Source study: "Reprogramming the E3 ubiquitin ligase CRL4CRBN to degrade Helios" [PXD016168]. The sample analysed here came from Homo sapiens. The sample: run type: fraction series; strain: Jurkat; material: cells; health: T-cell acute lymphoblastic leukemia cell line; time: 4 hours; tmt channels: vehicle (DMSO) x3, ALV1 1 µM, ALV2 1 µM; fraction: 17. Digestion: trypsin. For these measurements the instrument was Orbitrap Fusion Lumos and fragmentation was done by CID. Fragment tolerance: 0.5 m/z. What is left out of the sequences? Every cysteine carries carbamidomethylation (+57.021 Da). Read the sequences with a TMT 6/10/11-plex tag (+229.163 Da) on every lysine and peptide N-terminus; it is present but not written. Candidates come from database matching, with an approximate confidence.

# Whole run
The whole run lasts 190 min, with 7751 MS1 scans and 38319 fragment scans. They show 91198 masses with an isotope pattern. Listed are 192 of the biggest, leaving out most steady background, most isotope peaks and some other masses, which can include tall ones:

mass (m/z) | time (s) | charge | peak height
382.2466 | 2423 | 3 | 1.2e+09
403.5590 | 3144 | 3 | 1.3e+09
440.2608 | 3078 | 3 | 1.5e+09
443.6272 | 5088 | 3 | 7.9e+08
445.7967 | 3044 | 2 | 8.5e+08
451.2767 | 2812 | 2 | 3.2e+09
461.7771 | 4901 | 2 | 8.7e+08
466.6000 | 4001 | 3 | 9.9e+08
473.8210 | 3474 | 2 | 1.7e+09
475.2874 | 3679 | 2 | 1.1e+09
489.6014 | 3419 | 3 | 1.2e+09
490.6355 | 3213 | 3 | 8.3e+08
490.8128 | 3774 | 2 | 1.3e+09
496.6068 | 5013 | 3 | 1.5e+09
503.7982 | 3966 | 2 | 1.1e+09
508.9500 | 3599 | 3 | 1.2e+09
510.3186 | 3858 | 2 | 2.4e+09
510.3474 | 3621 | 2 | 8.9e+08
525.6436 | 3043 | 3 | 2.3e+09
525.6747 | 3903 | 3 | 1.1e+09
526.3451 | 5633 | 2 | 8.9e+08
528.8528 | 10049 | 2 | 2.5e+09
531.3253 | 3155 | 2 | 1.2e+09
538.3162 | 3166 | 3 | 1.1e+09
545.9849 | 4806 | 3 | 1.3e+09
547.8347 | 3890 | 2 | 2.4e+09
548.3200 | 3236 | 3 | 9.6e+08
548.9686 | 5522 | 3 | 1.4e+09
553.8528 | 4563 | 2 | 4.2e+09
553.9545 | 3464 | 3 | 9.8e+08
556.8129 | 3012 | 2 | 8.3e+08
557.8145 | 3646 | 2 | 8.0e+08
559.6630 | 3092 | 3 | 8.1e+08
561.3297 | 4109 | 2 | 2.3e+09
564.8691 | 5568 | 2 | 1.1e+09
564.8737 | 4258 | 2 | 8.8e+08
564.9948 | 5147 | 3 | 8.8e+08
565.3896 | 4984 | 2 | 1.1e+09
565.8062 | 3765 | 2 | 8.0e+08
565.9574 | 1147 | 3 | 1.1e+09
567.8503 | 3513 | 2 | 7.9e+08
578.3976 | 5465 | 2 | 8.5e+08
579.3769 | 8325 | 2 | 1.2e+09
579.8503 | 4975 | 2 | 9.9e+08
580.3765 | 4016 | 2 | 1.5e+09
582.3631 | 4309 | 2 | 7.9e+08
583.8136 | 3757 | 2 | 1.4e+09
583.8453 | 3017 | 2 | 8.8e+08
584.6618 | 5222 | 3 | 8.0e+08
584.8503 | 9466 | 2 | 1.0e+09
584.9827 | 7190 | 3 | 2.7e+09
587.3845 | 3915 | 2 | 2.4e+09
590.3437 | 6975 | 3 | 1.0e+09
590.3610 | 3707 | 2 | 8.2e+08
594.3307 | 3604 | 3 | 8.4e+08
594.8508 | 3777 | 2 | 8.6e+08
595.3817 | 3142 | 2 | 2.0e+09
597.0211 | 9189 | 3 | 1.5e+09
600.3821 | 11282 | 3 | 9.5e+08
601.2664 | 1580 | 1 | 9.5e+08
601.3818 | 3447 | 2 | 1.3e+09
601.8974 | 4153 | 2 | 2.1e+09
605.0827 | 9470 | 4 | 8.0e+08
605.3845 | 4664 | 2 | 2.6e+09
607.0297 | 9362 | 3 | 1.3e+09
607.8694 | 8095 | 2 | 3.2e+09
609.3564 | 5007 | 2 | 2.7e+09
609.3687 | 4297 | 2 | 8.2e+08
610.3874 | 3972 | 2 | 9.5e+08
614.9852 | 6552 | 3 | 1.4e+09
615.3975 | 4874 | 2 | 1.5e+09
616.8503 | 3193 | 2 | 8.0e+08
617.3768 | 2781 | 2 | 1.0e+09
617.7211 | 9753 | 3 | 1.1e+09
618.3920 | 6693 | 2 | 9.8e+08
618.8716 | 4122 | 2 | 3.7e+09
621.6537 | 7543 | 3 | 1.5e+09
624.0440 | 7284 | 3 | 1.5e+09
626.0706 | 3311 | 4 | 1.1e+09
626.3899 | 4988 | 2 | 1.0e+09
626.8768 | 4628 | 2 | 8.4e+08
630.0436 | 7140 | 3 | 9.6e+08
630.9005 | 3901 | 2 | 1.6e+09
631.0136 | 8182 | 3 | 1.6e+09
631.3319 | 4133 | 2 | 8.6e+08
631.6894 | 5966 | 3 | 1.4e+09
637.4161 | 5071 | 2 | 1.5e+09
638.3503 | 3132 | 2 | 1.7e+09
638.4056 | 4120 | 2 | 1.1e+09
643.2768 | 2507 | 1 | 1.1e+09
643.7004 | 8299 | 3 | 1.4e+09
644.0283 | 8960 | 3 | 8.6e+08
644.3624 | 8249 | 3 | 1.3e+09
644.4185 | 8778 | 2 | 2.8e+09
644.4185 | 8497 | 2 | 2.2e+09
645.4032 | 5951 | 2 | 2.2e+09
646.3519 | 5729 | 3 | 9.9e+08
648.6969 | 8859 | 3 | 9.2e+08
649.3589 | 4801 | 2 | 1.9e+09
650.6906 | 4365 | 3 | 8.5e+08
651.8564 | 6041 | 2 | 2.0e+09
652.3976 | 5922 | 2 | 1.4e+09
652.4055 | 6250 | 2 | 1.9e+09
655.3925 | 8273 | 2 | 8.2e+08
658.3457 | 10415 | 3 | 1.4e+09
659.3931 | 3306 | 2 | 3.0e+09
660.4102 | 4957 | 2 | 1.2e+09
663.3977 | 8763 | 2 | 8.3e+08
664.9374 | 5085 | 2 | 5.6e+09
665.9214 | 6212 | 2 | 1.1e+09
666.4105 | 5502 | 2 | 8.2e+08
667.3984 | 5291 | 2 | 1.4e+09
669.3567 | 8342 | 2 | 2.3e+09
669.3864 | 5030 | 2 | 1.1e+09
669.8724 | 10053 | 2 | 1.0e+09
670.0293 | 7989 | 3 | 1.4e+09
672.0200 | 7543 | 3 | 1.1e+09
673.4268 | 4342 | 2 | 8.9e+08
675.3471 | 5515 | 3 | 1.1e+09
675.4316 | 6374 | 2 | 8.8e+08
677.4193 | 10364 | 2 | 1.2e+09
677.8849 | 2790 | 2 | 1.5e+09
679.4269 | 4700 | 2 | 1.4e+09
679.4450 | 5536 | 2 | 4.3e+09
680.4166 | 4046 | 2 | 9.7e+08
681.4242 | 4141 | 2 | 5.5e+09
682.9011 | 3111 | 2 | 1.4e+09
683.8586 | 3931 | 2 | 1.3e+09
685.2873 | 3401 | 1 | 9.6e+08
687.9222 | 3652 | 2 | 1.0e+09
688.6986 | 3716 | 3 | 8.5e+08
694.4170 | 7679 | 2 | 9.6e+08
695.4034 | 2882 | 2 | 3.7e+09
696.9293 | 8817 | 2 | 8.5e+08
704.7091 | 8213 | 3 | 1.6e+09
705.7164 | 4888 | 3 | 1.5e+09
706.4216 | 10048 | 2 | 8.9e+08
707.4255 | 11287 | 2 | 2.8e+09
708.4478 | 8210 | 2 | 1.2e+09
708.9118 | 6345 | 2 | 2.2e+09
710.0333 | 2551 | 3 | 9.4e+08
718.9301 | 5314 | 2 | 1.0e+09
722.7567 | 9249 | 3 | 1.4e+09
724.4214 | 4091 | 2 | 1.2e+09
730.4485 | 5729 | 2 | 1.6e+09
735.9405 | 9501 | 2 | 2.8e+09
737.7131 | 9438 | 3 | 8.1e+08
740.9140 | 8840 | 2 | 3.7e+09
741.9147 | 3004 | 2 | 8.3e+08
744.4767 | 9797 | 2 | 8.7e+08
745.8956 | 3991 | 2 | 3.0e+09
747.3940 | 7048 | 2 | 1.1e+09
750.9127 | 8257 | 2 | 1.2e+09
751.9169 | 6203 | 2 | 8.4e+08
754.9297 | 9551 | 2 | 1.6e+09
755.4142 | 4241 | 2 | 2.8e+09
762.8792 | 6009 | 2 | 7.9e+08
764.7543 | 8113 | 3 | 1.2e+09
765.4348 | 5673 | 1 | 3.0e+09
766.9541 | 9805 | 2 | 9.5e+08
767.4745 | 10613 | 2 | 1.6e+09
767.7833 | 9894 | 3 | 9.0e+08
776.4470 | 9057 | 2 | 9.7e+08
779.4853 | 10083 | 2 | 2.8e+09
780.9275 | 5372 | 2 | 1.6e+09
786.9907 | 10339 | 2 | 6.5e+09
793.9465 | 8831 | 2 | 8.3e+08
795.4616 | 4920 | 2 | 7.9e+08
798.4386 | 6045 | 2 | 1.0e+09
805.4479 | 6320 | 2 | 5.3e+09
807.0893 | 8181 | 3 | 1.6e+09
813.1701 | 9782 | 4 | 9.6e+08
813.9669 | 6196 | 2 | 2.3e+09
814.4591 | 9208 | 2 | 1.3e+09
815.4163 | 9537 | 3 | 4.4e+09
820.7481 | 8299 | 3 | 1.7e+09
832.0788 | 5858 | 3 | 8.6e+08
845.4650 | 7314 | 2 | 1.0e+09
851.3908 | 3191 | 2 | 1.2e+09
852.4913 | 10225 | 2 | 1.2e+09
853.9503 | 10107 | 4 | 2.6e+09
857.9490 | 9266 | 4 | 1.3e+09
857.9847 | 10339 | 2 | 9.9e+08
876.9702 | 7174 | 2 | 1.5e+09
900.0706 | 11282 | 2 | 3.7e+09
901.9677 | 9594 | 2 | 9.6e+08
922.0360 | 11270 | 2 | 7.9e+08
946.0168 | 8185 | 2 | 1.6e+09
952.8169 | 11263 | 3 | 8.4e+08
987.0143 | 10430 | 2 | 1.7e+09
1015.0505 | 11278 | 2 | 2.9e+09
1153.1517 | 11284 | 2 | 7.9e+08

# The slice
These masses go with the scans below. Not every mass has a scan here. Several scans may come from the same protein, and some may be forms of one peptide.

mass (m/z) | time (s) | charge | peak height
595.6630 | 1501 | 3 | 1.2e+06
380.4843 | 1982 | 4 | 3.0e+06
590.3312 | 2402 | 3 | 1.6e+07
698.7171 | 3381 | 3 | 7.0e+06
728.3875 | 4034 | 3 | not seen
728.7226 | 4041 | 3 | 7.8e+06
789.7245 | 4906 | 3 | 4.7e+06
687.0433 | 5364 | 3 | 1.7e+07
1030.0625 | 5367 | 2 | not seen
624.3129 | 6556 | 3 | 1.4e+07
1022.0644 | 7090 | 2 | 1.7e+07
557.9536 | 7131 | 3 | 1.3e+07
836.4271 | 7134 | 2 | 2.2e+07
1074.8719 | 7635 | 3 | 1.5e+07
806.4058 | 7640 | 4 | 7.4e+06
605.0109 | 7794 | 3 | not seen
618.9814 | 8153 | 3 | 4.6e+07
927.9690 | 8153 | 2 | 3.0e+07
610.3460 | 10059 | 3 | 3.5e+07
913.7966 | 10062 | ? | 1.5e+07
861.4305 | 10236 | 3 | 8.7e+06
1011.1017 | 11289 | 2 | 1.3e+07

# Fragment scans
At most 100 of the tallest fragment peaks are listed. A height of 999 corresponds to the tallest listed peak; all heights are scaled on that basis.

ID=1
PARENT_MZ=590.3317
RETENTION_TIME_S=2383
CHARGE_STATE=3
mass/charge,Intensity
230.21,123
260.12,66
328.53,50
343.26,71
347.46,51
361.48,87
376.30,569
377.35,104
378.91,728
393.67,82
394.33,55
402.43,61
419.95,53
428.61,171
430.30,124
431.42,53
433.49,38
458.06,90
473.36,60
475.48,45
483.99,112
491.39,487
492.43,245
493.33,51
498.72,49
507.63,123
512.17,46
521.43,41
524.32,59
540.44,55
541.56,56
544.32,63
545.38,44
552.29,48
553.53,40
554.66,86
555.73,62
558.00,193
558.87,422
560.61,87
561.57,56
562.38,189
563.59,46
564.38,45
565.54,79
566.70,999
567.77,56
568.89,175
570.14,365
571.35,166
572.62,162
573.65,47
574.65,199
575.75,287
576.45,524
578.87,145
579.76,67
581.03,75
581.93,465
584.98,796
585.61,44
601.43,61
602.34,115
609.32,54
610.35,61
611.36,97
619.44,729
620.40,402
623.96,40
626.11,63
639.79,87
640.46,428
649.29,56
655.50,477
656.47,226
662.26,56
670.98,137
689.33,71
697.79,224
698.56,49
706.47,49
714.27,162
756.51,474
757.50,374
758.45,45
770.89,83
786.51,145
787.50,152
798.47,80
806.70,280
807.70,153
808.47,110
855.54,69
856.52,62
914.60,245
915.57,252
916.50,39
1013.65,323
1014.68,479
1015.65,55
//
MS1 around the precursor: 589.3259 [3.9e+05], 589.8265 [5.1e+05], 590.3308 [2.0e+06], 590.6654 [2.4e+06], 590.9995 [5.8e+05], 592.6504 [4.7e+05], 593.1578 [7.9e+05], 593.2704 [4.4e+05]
Hits:
1. LSPQMQVHQDK (confidence 0.99)
Annotation:
  619.44 y3
  378.91 y4++
  376.30 y1
  491.39 y2
  655.50 b4
  756.51 y4
  1013.65 b7
  575.75 b8++
  914.60 b6
  656.47 b4 isotope
  558.00 y7++
  428.61 y5++
  714.27 y10++
  786.51 b5
  430.30 b2
  507.63 b7++
  377.35 y1 isotope
  458.06 b6++
  639.79 b9++
  393.67 b5++
  343.26 b1
  855.54 y5
  402.43 a2
  601.43 y3-H2O
  473.36 y2-H2O

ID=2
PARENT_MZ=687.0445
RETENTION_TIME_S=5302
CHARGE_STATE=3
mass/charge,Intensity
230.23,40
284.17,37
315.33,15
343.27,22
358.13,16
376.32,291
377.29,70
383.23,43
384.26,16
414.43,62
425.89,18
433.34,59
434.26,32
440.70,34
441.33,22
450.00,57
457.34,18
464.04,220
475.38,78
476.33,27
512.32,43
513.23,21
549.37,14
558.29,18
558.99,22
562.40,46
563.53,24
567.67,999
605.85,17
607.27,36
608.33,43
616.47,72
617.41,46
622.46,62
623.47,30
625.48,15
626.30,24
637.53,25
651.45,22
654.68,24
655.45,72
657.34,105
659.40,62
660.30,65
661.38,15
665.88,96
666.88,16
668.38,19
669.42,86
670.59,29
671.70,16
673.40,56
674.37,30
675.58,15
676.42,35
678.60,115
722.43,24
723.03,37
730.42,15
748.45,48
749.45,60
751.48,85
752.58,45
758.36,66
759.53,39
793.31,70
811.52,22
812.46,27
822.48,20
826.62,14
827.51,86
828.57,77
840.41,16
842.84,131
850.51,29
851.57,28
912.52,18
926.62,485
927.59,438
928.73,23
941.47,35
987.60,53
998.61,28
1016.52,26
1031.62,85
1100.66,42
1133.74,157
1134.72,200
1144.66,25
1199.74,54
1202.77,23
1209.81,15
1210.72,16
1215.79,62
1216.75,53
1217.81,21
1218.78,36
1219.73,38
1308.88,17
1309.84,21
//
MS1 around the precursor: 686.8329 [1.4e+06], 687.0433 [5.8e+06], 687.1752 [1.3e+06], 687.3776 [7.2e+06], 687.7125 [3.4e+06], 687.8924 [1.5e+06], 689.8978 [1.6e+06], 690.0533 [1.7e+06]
Hits:
1. TEGVGPGVPGEVEM[+15.9949]VK (confidence 0.99)
Annotation:
  567.67 y8++
  926.62 b8
  376.32 y1
  464.04 b8++
  1133.74 y8
  842.84 b15++
  827.51 b7
  751.48 y4
  475.38 y2
  616.47 b4
  377.29 y1 isotope
  622.46 y3
  673.40 b5
  512.32 b9++
  623.47 y3 isotope
  674.37 b5 isotope
  850.51 y5
  476.33 y2 isotope
  722.43 y12++

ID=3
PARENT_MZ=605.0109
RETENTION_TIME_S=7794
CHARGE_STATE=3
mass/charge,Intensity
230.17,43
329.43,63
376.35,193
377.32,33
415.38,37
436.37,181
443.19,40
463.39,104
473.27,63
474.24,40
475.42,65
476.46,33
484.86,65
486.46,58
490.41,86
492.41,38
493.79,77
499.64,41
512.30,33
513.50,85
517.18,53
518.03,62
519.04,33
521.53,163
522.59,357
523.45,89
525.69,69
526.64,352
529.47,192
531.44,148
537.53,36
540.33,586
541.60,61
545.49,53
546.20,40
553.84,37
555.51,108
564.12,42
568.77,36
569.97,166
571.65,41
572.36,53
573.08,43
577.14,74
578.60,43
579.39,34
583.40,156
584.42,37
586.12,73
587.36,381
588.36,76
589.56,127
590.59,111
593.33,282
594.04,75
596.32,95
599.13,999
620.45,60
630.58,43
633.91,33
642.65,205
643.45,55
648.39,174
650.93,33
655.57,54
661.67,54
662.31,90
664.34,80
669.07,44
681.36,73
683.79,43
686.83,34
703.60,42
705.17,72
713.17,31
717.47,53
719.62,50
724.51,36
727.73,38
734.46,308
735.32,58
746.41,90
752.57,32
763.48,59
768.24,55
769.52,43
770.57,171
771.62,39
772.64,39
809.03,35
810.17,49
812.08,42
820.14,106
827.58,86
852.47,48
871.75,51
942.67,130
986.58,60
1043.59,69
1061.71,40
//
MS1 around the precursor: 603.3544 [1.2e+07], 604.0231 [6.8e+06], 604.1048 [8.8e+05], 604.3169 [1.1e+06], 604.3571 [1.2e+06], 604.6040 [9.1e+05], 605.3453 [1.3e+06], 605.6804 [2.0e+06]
Hits:
1. LGELQGN[+0.9840]HFTVVLR (confidence 0.99)
Annotation:
  599.13 parent-H2O+++
  540.33 b8++
  587.36 y5
  522.59 y9++
  734.46 y6
  642.65 b4
  529.47 b3
  436.37 y7++
  770.57 b5
  531.44 b8-H2O++
  942.67 b7
  820.14 b13++
  827.58 b6
  513.50 y9-H2O++
  588.36 y5 isotope
  1043.59 y9
  986.58 y8
  486.46 y4
  735.32 y6 isotope
  871.75 y7
  771.62 b5 isotope

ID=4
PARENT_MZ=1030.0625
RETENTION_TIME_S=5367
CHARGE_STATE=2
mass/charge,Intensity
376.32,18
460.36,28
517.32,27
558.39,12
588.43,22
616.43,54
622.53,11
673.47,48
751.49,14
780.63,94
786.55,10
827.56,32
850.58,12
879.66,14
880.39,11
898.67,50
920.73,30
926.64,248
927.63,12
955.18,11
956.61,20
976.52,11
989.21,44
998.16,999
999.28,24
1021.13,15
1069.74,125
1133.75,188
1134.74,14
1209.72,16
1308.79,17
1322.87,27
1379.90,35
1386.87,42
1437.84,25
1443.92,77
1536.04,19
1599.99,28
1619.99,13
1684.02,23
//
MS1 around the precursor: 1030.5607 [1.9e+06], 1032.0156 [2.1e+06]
Same neutral mass as scan 2, in a different charge state. Recurring here: scan 2's b4, b5, b7, b8, y3, y4, y5 and y8.
Hits:
1. TEGVGPGVPGEVEM[+15.9949]VK (confidence 0.99)
Annotation:
  926.64 b8
  1133.75 y8
  1443.92 y12
  616.43 b4
  898.67 a8
  673.47 b5
  1386.87 y11
  827.56 b7
  1599.99 y14
  460.36 b2
  517.32 b3
  1437.84 b13
  1684.02 b15
  588.43 a4
  1308.79 b12
  1209.72 b11
  751.49 y4
  1134.74 y8 isotope
  927.63 b8 isotope
  850.58 y5
  622.53 y3

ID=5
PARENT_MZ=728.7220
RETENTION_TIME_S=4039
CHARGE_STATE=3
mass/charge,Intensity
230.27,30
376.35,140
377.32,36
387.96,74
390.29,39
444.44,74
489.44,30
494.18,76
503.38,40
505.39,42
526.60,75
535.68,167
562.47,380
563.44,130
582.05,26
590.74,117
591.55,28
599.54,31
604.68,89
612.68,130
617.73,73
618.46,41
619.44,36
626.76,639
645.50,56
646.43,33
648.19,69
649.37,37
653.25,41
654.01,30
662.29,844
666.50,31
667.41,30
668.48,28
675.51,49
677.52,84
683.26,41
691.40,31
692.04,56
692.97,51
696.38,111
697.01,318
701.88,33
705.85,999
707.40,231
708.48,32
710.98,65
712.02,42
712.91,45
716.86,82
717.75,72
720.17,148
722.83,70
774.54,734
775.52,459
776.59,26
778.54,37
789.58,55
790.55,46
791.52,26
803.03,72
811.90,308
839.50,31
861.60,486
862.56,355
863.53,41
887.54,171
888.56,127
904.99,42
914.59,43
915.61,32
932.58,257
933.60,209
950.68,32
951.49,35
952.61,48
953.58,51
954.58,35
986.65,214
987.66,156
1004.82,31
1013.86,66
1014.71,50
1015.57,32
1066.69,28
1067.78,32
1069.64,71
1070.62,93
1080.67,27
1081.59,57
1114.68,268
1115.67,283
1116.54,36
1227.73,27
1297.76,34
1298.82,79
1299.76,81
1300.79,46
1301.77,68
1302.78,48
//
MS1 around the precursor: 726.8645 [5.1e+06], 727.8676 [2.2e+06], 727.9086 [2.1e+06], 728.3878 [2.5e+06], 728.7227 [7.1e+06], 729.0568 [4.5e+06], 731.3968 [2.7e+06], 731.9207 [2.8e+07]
Hits:
1. GTQEELVQ[+0.9840]HASPDWK (confidence 0.65)
2. GTQ[+0.9840]EELVQHASPDWK (confidence 0.20)
3. GTQEELVQHASPDWK isolated at M+1 (confidence 0.05)
The extra dalton could be deamidation or an isotope peak.
Annotation (top candidate):
  705.85 y10++ or b11++
  662.29 b10++
  774.54 y4
  626.76 b9++
  861.60 y5
  775.52 y4 isotope
  562.47 y2
  697.01 b11-H2O++ or y10-H2O++
  811.90 b13++
  1115.67 b8
  932.58 y6
  986.65 b7
  887.54 b6
  535.68 y7++
  987.66 b7 isotope
  376.35 y1
  563.44 y2 isotope
  677.52 y3
  1069.64 y7
  645.50 b4
  914.59 y6-H2O
  904.99 b14++
  1116.54 b8 isotope
  377.32 y1 isotope
  1297.76 y9

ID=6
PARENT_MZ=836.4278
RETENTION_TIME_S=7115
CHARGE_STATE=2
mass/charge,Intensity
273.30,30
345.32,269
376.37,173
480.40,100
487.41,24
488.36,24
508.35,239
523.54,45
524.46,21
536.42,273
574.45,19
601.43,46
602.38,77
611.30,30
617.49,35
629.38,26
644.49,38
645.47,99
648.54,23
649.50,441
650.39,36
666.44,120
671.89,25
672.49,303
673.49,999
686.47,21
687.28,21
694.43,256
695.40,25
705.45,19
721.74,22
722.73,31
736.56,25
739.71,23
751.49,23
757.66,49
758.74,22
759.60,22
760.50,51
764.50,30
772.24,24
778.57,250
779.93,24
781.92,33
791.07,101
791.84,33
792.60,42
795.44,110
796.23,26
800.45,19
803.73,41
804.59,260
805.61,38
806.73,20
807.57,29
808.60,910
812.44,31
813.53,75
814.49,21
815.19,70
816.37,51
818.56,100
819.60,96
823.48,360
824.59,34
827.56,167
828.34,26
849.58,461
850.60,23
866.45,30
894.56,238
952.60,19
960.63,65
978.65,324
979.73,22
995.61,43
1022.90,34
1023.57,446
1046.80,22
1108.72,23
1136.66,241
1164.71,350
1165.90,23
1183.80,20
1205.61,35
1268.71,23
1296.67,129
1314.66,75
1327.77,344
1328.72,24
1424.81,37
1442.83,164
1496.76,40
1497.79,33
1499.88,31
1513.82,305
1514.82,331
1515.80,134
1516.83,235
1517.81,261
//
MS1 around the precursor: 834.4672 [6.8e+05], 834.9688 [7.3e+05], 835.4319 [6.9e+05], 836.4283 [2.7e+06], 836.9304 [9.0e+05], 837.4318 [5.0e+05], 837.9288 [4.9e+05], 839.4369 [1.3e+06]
Hits:
1. DYWEAELCK (confidence 0.99)
Annotation:
  849.58 y5
  1023.57 b6
  649.50 y3
  823.48 b4
  1164.71 y7
  1327.77 y8
  978.65 y6
  536.42 y2
  345.32 b1
  694.43 b3
  778.57 y4
  1136.66 b7
  508.35 b2
  894.56 b5
  376.37 y1
  827.56 parent-H2O++
  1296.67 b8
  666.44 a3
  480.40 a2
  960.63 y6-H2O
  760.50 y4-H2O
  995.61 a6
  650.39 y3 isotope
  824.59 b4 isotope
  695.40 b3 isotope
  1328.72 y8 isotope
  1268.71 a8
  1165.90 y7 isotope
  850.60 y5 isotope
  979.73 y6 isotope

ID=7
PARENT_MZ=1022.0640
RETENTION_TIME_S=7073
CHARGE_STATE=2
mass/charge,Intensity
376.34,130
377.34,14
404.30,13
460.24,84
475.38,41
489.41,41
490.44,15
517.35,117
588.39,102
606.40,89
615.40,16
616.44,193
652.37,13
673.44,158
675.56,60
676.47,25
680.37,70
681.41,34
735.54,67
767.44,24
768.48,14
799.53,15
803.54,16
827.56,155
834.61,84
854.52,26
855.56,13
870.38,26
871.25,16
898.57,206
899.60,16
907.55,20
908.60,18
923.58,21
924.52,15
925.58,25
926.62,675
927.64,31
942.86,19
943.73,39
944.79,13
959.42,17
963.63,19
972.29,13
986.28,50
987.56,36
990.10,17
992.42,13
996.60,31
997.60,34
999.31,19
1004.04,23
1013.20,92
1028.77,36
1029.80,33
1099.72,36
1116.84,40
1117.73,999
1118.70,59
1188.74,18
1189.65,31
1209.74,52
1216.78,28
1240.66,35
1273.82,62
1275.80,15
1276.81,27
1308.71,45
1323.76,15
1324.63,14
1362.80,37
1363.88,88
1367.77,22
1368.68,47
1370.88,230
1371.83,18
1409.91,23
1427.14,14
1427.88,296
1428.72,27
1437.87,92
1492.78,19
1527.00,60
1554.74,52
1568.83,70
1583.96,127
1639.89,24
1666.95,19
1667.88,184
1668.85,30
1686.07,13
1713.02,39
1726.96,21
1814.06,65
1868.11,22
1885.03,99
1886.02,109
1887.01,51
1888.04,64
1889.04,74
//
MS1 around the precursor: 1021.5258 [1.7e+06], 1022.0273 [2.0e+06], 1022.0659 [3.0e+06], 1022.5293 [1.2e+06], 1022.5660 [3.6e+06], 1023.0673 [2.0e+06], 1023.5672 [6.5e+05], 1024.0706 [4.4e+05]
Against scan 4, this peptide measures about 16.00 Da lighter. The peaks in common include scan 4's b3, b4, b5, b7, b8, b11, b12 and b13. Moved by the same mass: scan 4's b15 to 1667.88, y3 to 606.40, y4 to 735.54, y5 to 834.61, y8 to 1117.73.
Hits:
1. TEGVGPGVPGEVEMVK (confidence 0.99)
Annotation:
  1117.73 y8
  926.62 b8
  1427.88 y12
  1370.88 y11
  898.57 a8
  616.44 b4
  1667.88 b15
  673.44 b5
  827.56 b7
  376.34 y1
  1583.96 y14
  517.35 b3
  588.39 a4 or y3-H2O
  1437.87 b13
  1013.20 parent-H2O++
  606.40 y3
  460.24 b2
  834.61 y5
  1568.83 b14
  735.54 y4
  1273.82 y10
  1527.00 y13
  1118.70 y8 isotope
  1209.74 b11
  1308.71 b12
  475.38 y2
  489.41 a3
  1713.02 y15
  1099.72 y8-H2O
  927.64 b8 isotope
  1668.85 b15 isotope
  1216.78 y9
  1428.72 y12 isotope
  963.63 y6
  1371.83 y11 isotope
  377.34 y1 isotope

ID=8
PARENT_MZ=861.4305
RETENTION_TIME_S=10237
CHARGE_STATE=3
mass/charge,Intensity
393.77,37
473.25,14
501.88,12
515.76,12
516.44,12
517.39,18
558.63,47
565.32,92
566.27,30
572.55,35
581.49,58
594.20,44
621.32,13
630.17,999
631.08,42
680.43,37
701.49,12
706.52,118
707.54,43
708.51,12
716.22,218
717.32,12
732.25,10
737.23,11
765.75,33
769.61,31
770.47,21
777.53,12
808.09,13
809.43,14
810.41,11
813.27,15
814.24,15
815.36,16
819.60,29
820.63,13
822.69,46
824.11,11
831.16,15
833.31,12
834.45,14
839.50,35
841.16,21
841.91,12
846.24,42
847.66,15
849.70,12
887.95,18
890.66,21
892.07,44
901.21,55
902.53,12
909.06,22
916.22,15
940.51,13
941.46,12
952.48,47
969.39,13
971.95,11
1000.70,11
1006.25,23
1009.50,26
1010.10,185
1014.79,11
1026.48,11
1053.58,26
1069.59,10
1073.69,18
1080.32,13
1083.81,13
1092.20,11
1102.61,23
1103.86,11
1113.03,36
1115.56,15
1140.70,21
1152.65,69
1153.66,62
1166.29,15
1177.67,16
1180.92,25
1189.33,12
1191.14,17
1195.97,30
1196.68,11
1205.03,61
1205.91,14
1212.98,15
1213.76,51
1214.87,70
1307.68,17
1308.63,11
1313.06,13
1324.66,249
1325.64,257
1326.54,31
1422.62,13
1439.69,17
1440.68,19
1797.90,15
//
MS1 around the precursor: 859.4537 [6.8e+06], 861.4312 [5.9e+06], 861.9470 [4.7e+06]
Hits:
1. ESAIRPFIN[+0.9840]GDVIMEDFNER (confidence 0.95)
Annotation:
  630.17 b9++
  1325.64 y11 isotope
  1324.66 y11
  716.22 b11++
  565.32 y4
  1152.65 y9
  1153.66 y9 isotope
  680.43 y5
  393.77 b5++
  572.55 b8++
  765.75 b12++
  769.61 b5-NH3
  566.27 y4 isotope
  1009.50 b16++
  1053.58 y8

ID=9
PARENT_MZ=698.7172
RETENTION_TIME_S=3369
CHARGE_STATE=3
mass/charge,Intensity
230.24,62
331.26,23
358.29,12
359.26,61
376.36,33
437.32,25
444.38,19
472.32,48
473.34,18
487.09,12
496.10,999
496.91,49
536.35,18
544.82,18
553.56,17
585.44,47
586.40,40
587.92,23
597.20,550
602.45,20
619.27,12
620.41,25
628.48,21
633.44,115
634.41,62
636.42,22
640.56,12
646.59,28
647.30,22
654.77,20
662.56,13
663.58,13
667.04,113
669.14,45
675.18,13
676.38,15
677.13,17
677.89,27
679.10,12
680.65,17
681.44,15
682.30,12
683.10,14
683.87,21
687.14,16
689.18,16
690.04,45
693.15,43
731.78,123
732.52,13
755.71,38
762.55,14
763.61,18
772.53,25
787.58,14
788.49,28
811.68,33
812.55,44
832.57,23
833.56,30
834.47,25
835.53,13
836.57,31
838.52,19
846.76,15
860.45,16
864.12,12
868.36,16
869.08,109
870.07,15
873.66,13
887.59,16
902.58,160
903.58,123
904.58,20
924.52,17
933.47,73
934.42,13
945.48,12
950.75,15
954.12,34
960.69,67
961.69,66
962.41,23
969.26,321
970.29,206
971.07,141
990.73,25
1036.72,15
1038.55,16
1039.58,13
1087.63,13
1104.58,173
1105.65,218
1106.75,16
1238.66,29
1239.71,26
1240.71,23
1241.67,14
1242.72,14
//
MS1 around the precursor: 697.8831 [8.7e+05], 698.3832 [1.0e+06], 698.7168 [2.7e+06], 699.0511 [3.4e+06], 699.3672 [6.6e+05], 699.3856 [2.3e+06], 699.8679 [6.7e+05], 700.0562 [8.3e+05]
Hits:
1. ELLDSDSDKPCK (confidence 0.99)
Annotation:
  496.10 y4++
  597.20 y6++
  1105.65 y5
  1104.58 b8
  902.58 b6
  731.78 b9++
  633.44 y3
  634.41 y3 isotope
  472.32 b2
  585.44 b3
  376.36 y1
  990.73 y4
  587.92 y6-H2O++
  331.26 a1
  473.34 b2 isotope
  1106.75 y5 isotope

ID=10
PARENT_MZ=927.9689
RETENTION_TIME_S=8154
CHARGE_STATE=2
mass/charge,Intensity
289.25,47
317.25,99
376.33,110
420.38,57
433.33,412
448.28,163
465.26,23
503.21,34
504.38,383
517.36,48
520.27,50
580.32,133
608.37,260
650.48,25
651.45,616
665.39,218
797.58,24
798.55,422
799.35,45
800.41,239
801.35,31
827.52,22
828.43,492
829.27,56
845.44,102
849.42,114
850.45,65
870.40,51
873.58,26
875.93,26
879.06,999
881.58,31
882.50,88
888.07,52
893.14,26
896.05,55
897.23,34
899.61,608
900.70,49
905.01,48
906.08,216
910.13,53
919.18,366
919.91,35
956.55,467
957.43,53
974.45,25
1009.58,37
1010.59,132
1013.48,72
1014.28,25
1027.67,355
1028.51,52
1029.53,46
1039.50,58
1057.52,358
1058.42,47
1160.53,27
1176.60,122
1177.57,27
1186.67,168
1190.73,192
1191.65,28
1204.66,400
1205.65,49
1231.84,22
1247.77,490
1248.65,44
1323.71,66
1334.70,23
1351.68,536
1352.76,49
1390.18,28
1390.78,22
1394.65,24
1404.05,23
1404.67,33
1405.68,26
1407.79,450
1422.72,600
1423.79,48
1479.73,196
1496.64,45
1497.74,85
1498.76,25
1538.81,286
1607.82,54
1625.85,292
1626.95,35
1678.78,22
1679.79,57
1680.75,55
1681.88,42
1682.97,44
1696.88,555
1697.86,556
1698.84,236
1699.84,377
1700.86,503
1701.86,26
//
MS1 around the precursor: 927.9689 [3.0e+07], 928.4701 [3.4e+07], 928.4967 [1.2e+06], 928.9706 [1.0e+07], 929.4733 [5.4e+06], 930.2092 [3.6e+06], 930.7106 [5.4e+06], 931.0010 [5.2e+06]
Hits:
1. SMCGYQTFFAGK (confidence 0.99)
Annotation:
  651.45 y4
  899.61 y6
  1422.72 b10
  1351.68 b9
  828.43 b5
  1247.77 y9
  956.55 b6
  1407.79 y10
  798.55 y5
  433.33 y2
  1204.66 b8
  504.38 y3
  919.18 parent-H2O++
  1057.52 b7
  1027.67 y7
  1538.81 y11
  608.37 b3
  800.41 a5
  665.39 b4
  1479.73 b11
  1190.73 y8
  1186.67 b8-H2O
  448.28 b2
  580.32 a3
  1010.59 y7-NH3
  1176.60 a8
  376.33 y1
  317.25 b1
  882.50 y6-NH3
  1323.71 a9
  1039.50 b7-H2O
  420.38 a2
  829.27 b5 isotope
  957.43 b6 isotope
  1028.51 y7 isotope
  900.70 y6 isotope
  1352.76 b9 isotope
  1205.65 b8 isotope
  1423.79 b10 isotope
  289.25 a1
  1058.42 b7 isotope
  799.35 y5 isotope
  1248.65 y9 isotope
  1009.58 y7-H2O
  1404.67 b10-H2O
  881.58 y6-H2O
  1191.65 y8 isotope
  1334.70 b9-NH3
  1390.78 y10-NH3

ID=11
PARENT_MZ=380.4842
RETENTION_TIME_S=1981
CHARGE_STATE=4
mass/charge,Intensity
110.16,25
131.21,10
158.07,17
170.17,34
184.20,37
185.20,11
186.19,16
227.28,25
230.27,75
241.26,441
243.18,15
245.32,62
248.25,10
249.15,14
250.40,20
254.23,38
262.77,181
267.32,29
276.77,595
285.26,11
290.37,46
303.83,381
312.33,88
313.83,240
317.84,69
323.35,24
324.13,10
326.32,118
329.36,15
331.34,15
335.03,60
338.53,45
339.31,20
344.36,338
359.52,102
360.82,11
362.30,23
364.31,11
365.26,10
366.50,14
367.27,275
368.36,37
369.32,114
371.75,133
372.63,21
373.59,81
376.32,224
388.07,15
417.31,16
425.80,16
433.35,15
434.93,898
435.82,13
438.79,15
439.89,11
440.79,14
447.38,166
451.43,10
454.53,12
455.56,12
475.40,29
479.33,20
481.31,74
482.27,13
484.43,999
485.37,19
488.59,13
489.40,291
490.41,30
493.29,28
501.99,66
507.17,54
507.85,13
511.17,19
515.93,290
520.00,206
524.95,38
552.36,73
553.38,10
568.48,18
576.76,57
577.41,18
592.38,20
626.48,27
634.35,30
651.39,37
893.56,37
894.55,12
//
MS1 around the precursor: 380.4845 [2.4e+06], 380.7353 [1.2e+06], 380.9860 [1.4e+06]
Hits:
1. HNAVIEHLK (confidence 0.99)
Annotation:
  484.43 y6++
  434.93 y5++
  276.77 b3++
  241.26 b2++
  344.36 b7+++
  489.40 y2
  515.93 b7++
  367.27 b1
  313.83 y3++
  376.32 y1
  520.00 y7++
  447.38 b6++
  326.32 b4++
  369.32 y4-H2O++
  481.31 b2
  552.36 b3
  245.32 y2++
  651.39 b4
  184.20 b1++
  368.36 b1 isotope
  893.56 b6
  634.35 b4-NH3
  490.41 y2 isotope
  626.48 y3
  110.16 imm. H
  482.27 b2 isotope
  894.55 b6 isotope
  553.38 b3 isotope

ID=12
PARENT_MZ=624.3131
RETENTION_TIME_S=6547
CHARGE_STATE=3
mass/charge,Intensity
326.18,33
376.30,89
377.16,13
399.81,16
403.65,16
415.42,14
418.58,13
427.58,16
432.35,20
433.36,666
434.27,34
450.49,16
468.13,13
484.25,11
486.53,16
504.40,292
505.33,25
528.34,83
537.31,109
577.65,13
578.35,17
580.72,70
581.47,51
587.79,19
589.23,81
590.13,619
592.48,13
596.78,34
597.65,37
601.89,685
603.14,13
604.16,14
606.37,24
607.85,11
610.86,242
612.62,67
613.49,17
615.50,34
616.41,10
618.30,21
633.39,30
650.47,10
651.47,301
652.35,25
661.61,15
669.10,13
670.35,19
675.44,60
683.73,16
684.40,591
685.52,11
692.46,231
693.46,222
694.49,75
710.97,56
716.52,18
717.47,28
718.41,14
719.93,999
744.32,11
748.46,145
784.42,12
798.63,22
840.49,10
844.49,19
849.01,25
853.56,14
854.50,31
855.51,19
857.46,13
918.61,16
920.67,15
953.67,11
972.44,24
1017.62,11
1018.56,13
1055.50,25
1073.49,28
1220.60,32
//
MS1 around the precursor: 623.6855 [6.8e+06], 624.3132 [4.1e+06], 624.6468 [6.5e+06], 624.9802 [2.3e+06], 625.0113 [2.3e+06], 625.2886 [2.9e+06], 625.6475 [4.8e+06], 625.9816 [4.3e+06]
Compared with scan 10, the neutral mass is about 15.99 Da heavier. Shared peaks include that scan's y1, y2, y3, y4 and y5. Shifted by that mass: scan 10's b6 to 972.44, b7 to 1073.49, b8 to 1220.60.
Hits:
1. SM[+15.9949]CGYQTFFAGK (confidence 0.99)
Annotation:
  719.93 b10++
  601.89 b8-H2O++
  433.36 y2
  684.40 b9++
  651.47 y4
  504.40 y3
  610.86 b8++
  748.46 b11++
  537.31 b7++
  376.30 y1
  528.34 b7-H2O++
  675.44 b9-H2O++
  710.97 b10-H2O++
  615.50 y9-H2O++
  434.27 y2 isotope
  326.18 y4++
  1220.60 b8
  633.39 y4-H2O
  1073.49 b7
  1055.50 b7-H2O
  505.33 y3 isotope
  652.35 y4 isotope
  606.37 b3-H2O
  972.44 b6
  798.63 y5
  377.16 y1 isotope

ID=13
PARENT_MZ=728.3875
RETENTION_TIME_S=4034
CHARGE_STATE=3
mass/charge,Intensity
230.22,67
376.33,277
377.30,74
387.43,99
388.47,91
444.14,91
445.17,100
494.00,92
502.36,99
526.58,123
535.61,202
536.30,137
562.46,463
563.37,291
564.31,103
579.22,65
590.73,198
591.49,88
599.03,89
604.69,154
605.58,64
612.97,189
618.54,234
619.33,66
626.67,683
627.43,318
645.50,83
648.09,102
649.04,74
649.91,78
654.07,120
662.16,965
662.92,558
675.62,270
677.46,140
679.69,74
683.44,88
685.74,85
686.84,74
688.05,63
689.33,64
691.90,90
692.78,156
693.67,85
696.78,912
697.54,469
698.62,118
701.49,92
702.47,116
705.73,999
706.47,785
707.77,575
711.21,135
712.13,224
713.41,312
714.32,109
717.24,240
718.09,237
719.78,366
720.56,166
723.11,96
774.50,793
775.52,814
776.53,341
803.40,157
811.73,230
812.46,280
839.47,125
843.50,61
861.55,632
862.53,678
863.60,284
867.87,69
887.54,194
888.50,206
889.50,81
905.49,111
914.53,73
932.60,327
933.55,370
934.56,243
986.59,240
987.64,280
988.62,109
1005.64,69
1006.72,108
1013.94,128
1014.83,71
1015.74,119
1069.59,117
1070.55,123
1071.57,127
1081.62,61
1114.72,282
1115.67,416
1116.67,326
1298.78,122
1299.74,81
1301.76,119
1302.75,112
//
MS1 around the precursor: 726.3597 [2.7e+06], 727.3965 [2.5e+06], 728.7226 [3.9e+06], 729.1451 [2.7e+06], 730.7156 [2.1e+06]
Hits:
1. GTQEELVQHASPDWK (confidence 0.99)
Annotation:
  705.73 y10++ or b11++
  662.16 b10++
  774.50 y4 or b5
  626.67 b9++
  861.55 y5
  562.46 y2
  932.60 y6
  1114.72 b8
  376.33 y1
  986.59 b7
  811.73 b13++
  535.61 y7++
  887.54 b6
  677.46 y3
  1069.59 y7
  494.00 b7++
  645.50 b4
  377.30 y1 isotope
  914.53 y6-H2O
  843.50 y5-H2O

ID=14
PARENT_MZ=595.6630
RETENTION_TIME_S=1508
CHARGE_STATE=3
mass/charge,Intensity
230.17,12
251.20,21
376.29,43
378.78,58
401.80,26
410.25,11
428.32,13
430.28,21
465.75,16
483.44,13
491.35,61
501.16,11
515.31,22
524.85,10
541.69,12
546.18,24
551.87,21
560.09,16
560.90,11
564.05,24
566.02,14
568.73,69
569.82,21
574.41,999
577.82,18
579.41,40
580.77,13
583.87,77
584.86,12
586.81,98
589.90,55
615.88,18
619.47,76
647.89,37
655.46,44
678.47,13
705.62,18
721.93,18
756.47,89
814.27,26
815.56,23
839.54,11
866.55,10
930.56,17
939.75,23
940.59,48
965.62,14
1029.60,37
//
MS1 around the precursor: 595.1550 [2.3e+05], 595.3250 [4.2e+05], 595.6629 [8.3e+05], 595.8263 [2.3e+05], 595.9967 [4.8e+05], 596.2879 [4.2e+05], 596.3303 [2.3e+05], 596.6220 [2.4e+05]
Against scan 1, this peptide measures about 15.99 Da heavier. Recurring here: scan 1's b2, b4, y1, y2, y3, y4 and y4++. Shifted by that mass, divided by the ion's charge: that scan's b5++ to 401.80, b6 to 930.56, b7 to 1029.60, b7++ to 515.31, b8++ to 583.87.
Hits:
1. LSPQM[+15.9949]QVHQDK (confidence 0.99)
Annotation:
  756.47 y4
  583.87 b8++
  619.47 y3
  491.35 y2
  378.78 y4++
  655.46 b4
  376.29 y1
  1029.60 b7
  647.89 b9++
  401.80 b5++
  515.31 b7++
  430.28 b2
  930.56 b6

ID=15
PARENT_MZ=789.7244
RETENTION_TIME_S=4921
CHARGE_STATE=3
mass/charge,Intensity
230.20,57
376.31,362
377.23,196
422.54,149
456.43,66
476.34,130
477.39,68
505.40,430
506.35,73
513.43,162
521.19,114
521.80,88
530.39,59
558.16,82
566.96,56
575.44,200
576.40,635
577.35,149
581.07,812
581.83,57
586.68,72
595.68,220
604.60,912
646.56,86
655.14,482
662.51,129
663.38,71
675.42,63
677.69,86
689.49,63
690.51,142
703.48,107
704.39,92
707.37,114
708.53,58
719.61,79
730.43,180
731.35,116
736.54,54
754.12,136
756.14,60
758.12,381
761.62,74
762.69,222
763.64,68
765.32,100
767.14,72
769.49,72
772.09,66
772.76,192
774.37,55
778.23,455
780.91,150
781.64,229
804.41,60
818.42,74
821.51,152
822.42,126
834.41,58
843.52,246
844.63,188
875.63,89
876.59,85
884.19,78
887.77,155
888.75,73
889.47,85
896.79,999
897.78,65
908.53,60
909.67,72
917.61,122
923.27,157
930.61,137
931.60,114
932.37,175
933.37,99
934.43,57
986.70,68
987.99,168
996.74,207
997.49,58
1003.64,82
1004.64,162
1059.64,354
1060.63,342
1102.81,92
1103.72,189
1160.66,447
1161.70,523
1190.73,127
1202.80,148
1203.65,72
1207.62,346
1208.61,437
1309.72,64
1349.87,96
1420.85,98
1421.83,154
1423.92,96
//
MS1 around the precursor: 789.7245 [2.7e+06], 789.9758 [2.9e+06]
Hits:
1. SPVGCLSETPDSSNMAEK (confidence 0.99)
Annotation:
  896.79 b15++
  604.60 y9++
  581.07 b9++
  576.40 y3
  655.14 y10++
  1160.66 b9
  505.40 y2
  376.31 y1
  1059.64 b8
  1207.62 y9
  843.52 b6
  996.74 b17++
  730.43 b5 or b12++
  513.43 b3
  821.51 y5
  577.35 y3 isotope
  930.61 b7
  707.37 y4
  719.61 y11++
  506.35 y2 isotope
  689.49 y4-H2O
  908.53 y6
  804.41 y5-NH3
  708.53 y4 isotope

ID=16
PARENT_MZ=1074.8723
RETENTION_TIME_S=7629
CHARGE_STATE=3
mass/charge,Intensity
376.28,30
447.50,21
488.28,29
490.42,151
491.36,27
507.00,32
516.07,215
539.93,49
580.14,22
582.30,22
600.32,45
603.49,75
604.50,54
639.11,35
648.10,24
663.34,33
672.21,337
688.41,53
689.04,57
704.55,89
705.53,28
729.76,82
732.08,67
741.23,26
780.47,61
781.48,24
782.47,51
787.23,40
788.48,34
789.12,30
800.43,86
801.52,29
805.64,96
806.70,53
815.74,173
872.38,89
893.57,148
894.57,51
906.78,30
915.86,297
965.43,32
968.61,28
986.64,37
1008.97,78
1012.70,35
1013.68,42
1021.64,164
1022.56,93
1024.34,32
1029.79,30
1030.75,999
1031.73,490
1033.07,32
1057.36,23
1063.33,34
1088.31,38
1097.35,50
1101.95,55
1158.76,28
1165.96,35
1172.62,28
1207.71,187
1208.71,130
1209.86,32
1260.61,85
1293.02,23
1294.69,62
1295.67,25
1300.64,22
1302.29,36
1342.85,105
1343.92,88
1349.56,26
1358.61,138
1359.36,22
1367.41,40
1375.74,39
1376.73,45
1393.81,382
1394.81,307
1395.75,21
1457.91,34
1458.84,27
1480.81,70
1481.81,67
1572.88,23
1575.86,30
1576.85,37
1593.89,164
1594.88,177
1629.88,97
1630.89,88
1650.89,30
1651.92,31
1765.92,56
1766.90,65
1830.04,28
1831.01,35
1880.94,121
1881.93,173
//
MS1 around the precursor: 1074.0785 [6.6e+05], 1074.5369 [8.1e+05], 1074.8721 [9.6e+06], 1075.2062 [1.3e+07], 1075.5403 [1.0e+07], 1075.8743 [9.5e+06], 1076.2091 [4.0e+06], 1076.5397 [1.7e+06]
Hits:
1. CFNEIQGESVSLGDDPSQPQTTINK (confidence 0.99)
Annotation:
  1030.75 y7
  1031.73 y7 isotope
  1393.81 b10
  672.21 y10++
  1394.81 b10 isotope
  915.86 y15++
  516.07 y7++
  1207.71 b8
  1594.88 b12 isotope
  1881.93 b15 isotope
  815.74 y13++
  1021.64 b6
  1593.89 b12
  490.42 y2
  893.57 b5
  1208.71 b8 isotope
  1880.94 b15
  1342.85 y10
  1629.88 y13
  805.64 y5
  1022.56 b6 isotope
  704.55 y4
  872.38 y14++
  1630.89 y13 isotope
  729.76 y11++
  603.49 y3
  1480.81 b11
  1481.81 b11 isotope
  1766.90 b14 isotope
  1294.69 b9
  780.47 b4
  1765.92 b14
  806.70 y5 isotope
  894.57 b5 isotope
  1376.73 b10-NH3
  1013.68 y7-NH3
  1367.41 b23++
  787.23 y12++
  1375.74 b10-H2O
  1576.85 b12-NH3
  1831.01 y15 isotope
  1012.70 y7-H2O
  1457.91 y11
  1033.07 b17++
  1651.92 b13 isotope
  1650.89 b13
  1575.86 b12-H2O
  1158.76 y8
  1830.04 y15
  705.53 y4 isotope
  491.36 y2 isotope
  1458.84 y11 isotope
  1295.67 b9 isotope
  781.48 b4 isotope
  1572.88 y12

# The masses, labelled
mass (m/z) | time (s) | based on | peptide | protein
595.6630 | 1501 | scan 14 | LSPQM[+15.9949]QVHQDK | BPTF
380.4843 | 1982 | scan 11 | HNAVIEHLK | BPTF
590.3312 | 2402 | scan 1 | LSPQMQVHQDK | BPTF
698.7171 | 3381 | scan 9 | ELLDSDSDKPCK | BPTF
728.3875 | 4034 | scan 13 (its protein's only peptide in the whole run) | GTQEELVQHASPDWK | ZNF438 (rests on one peptide)
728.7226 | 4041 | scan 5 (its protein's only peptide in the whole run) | GTQEELVQ[+0.9840]HASPDWK (uncertain) | ZNF438 (rests on one peptide)
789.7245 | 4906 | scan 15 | SPVGCLSETPDSSNMAEK | BPTF
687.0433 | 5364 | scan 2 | TEGVGPGVPGEVEM[+15.9949]VK | MAPK3
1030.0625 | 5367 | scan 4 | TEGVGPGVPGEVEM[+15.9949]VK | MAPK3
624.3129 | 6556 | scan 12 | SM[+15.9949]CGYQTFFAGK | GNS
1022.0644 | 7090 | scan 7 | TEGVGPGVPGEVEMVK | MAPK3
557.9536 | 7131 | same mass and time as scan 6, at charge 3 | DYWEAELCK | BPTF
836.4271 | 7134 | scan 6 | DYWEAELCK | BPTF
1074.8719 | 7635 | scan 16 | CFNEIQGESVSLGDDPSQPQTTINK | EP300
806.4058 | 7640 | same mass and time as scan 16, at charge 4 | CFNEIQGESVSLGDDPSQPQTTINK | EP300
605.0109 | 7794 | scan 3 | LGELQGN[+0.9840]HFTVVLR | PUS7
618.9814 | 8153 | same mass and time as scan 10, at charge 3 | SMCGYQTFFAGK | GNS
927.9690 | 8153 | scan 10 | SMCGYQTFFAGK | GNS
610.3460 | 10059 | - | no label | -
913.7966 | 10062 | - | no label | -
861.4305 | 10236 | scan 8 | ESAIRPFIN[+0.9840]GDVIMEDFNER | BPTF
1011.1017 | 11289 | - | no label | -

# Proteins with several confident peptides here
- Scans 1, 6, 8, 9, 11, 14 and 15: 6 peptides of Nucleosome-remodeling factor subunit BPTF (BPTF, Q12830). These scans cover residues 510-518, 656-673, 1127-1138, 1585-1604, 2369-2379 and 2670-2678 of its 3046 residues.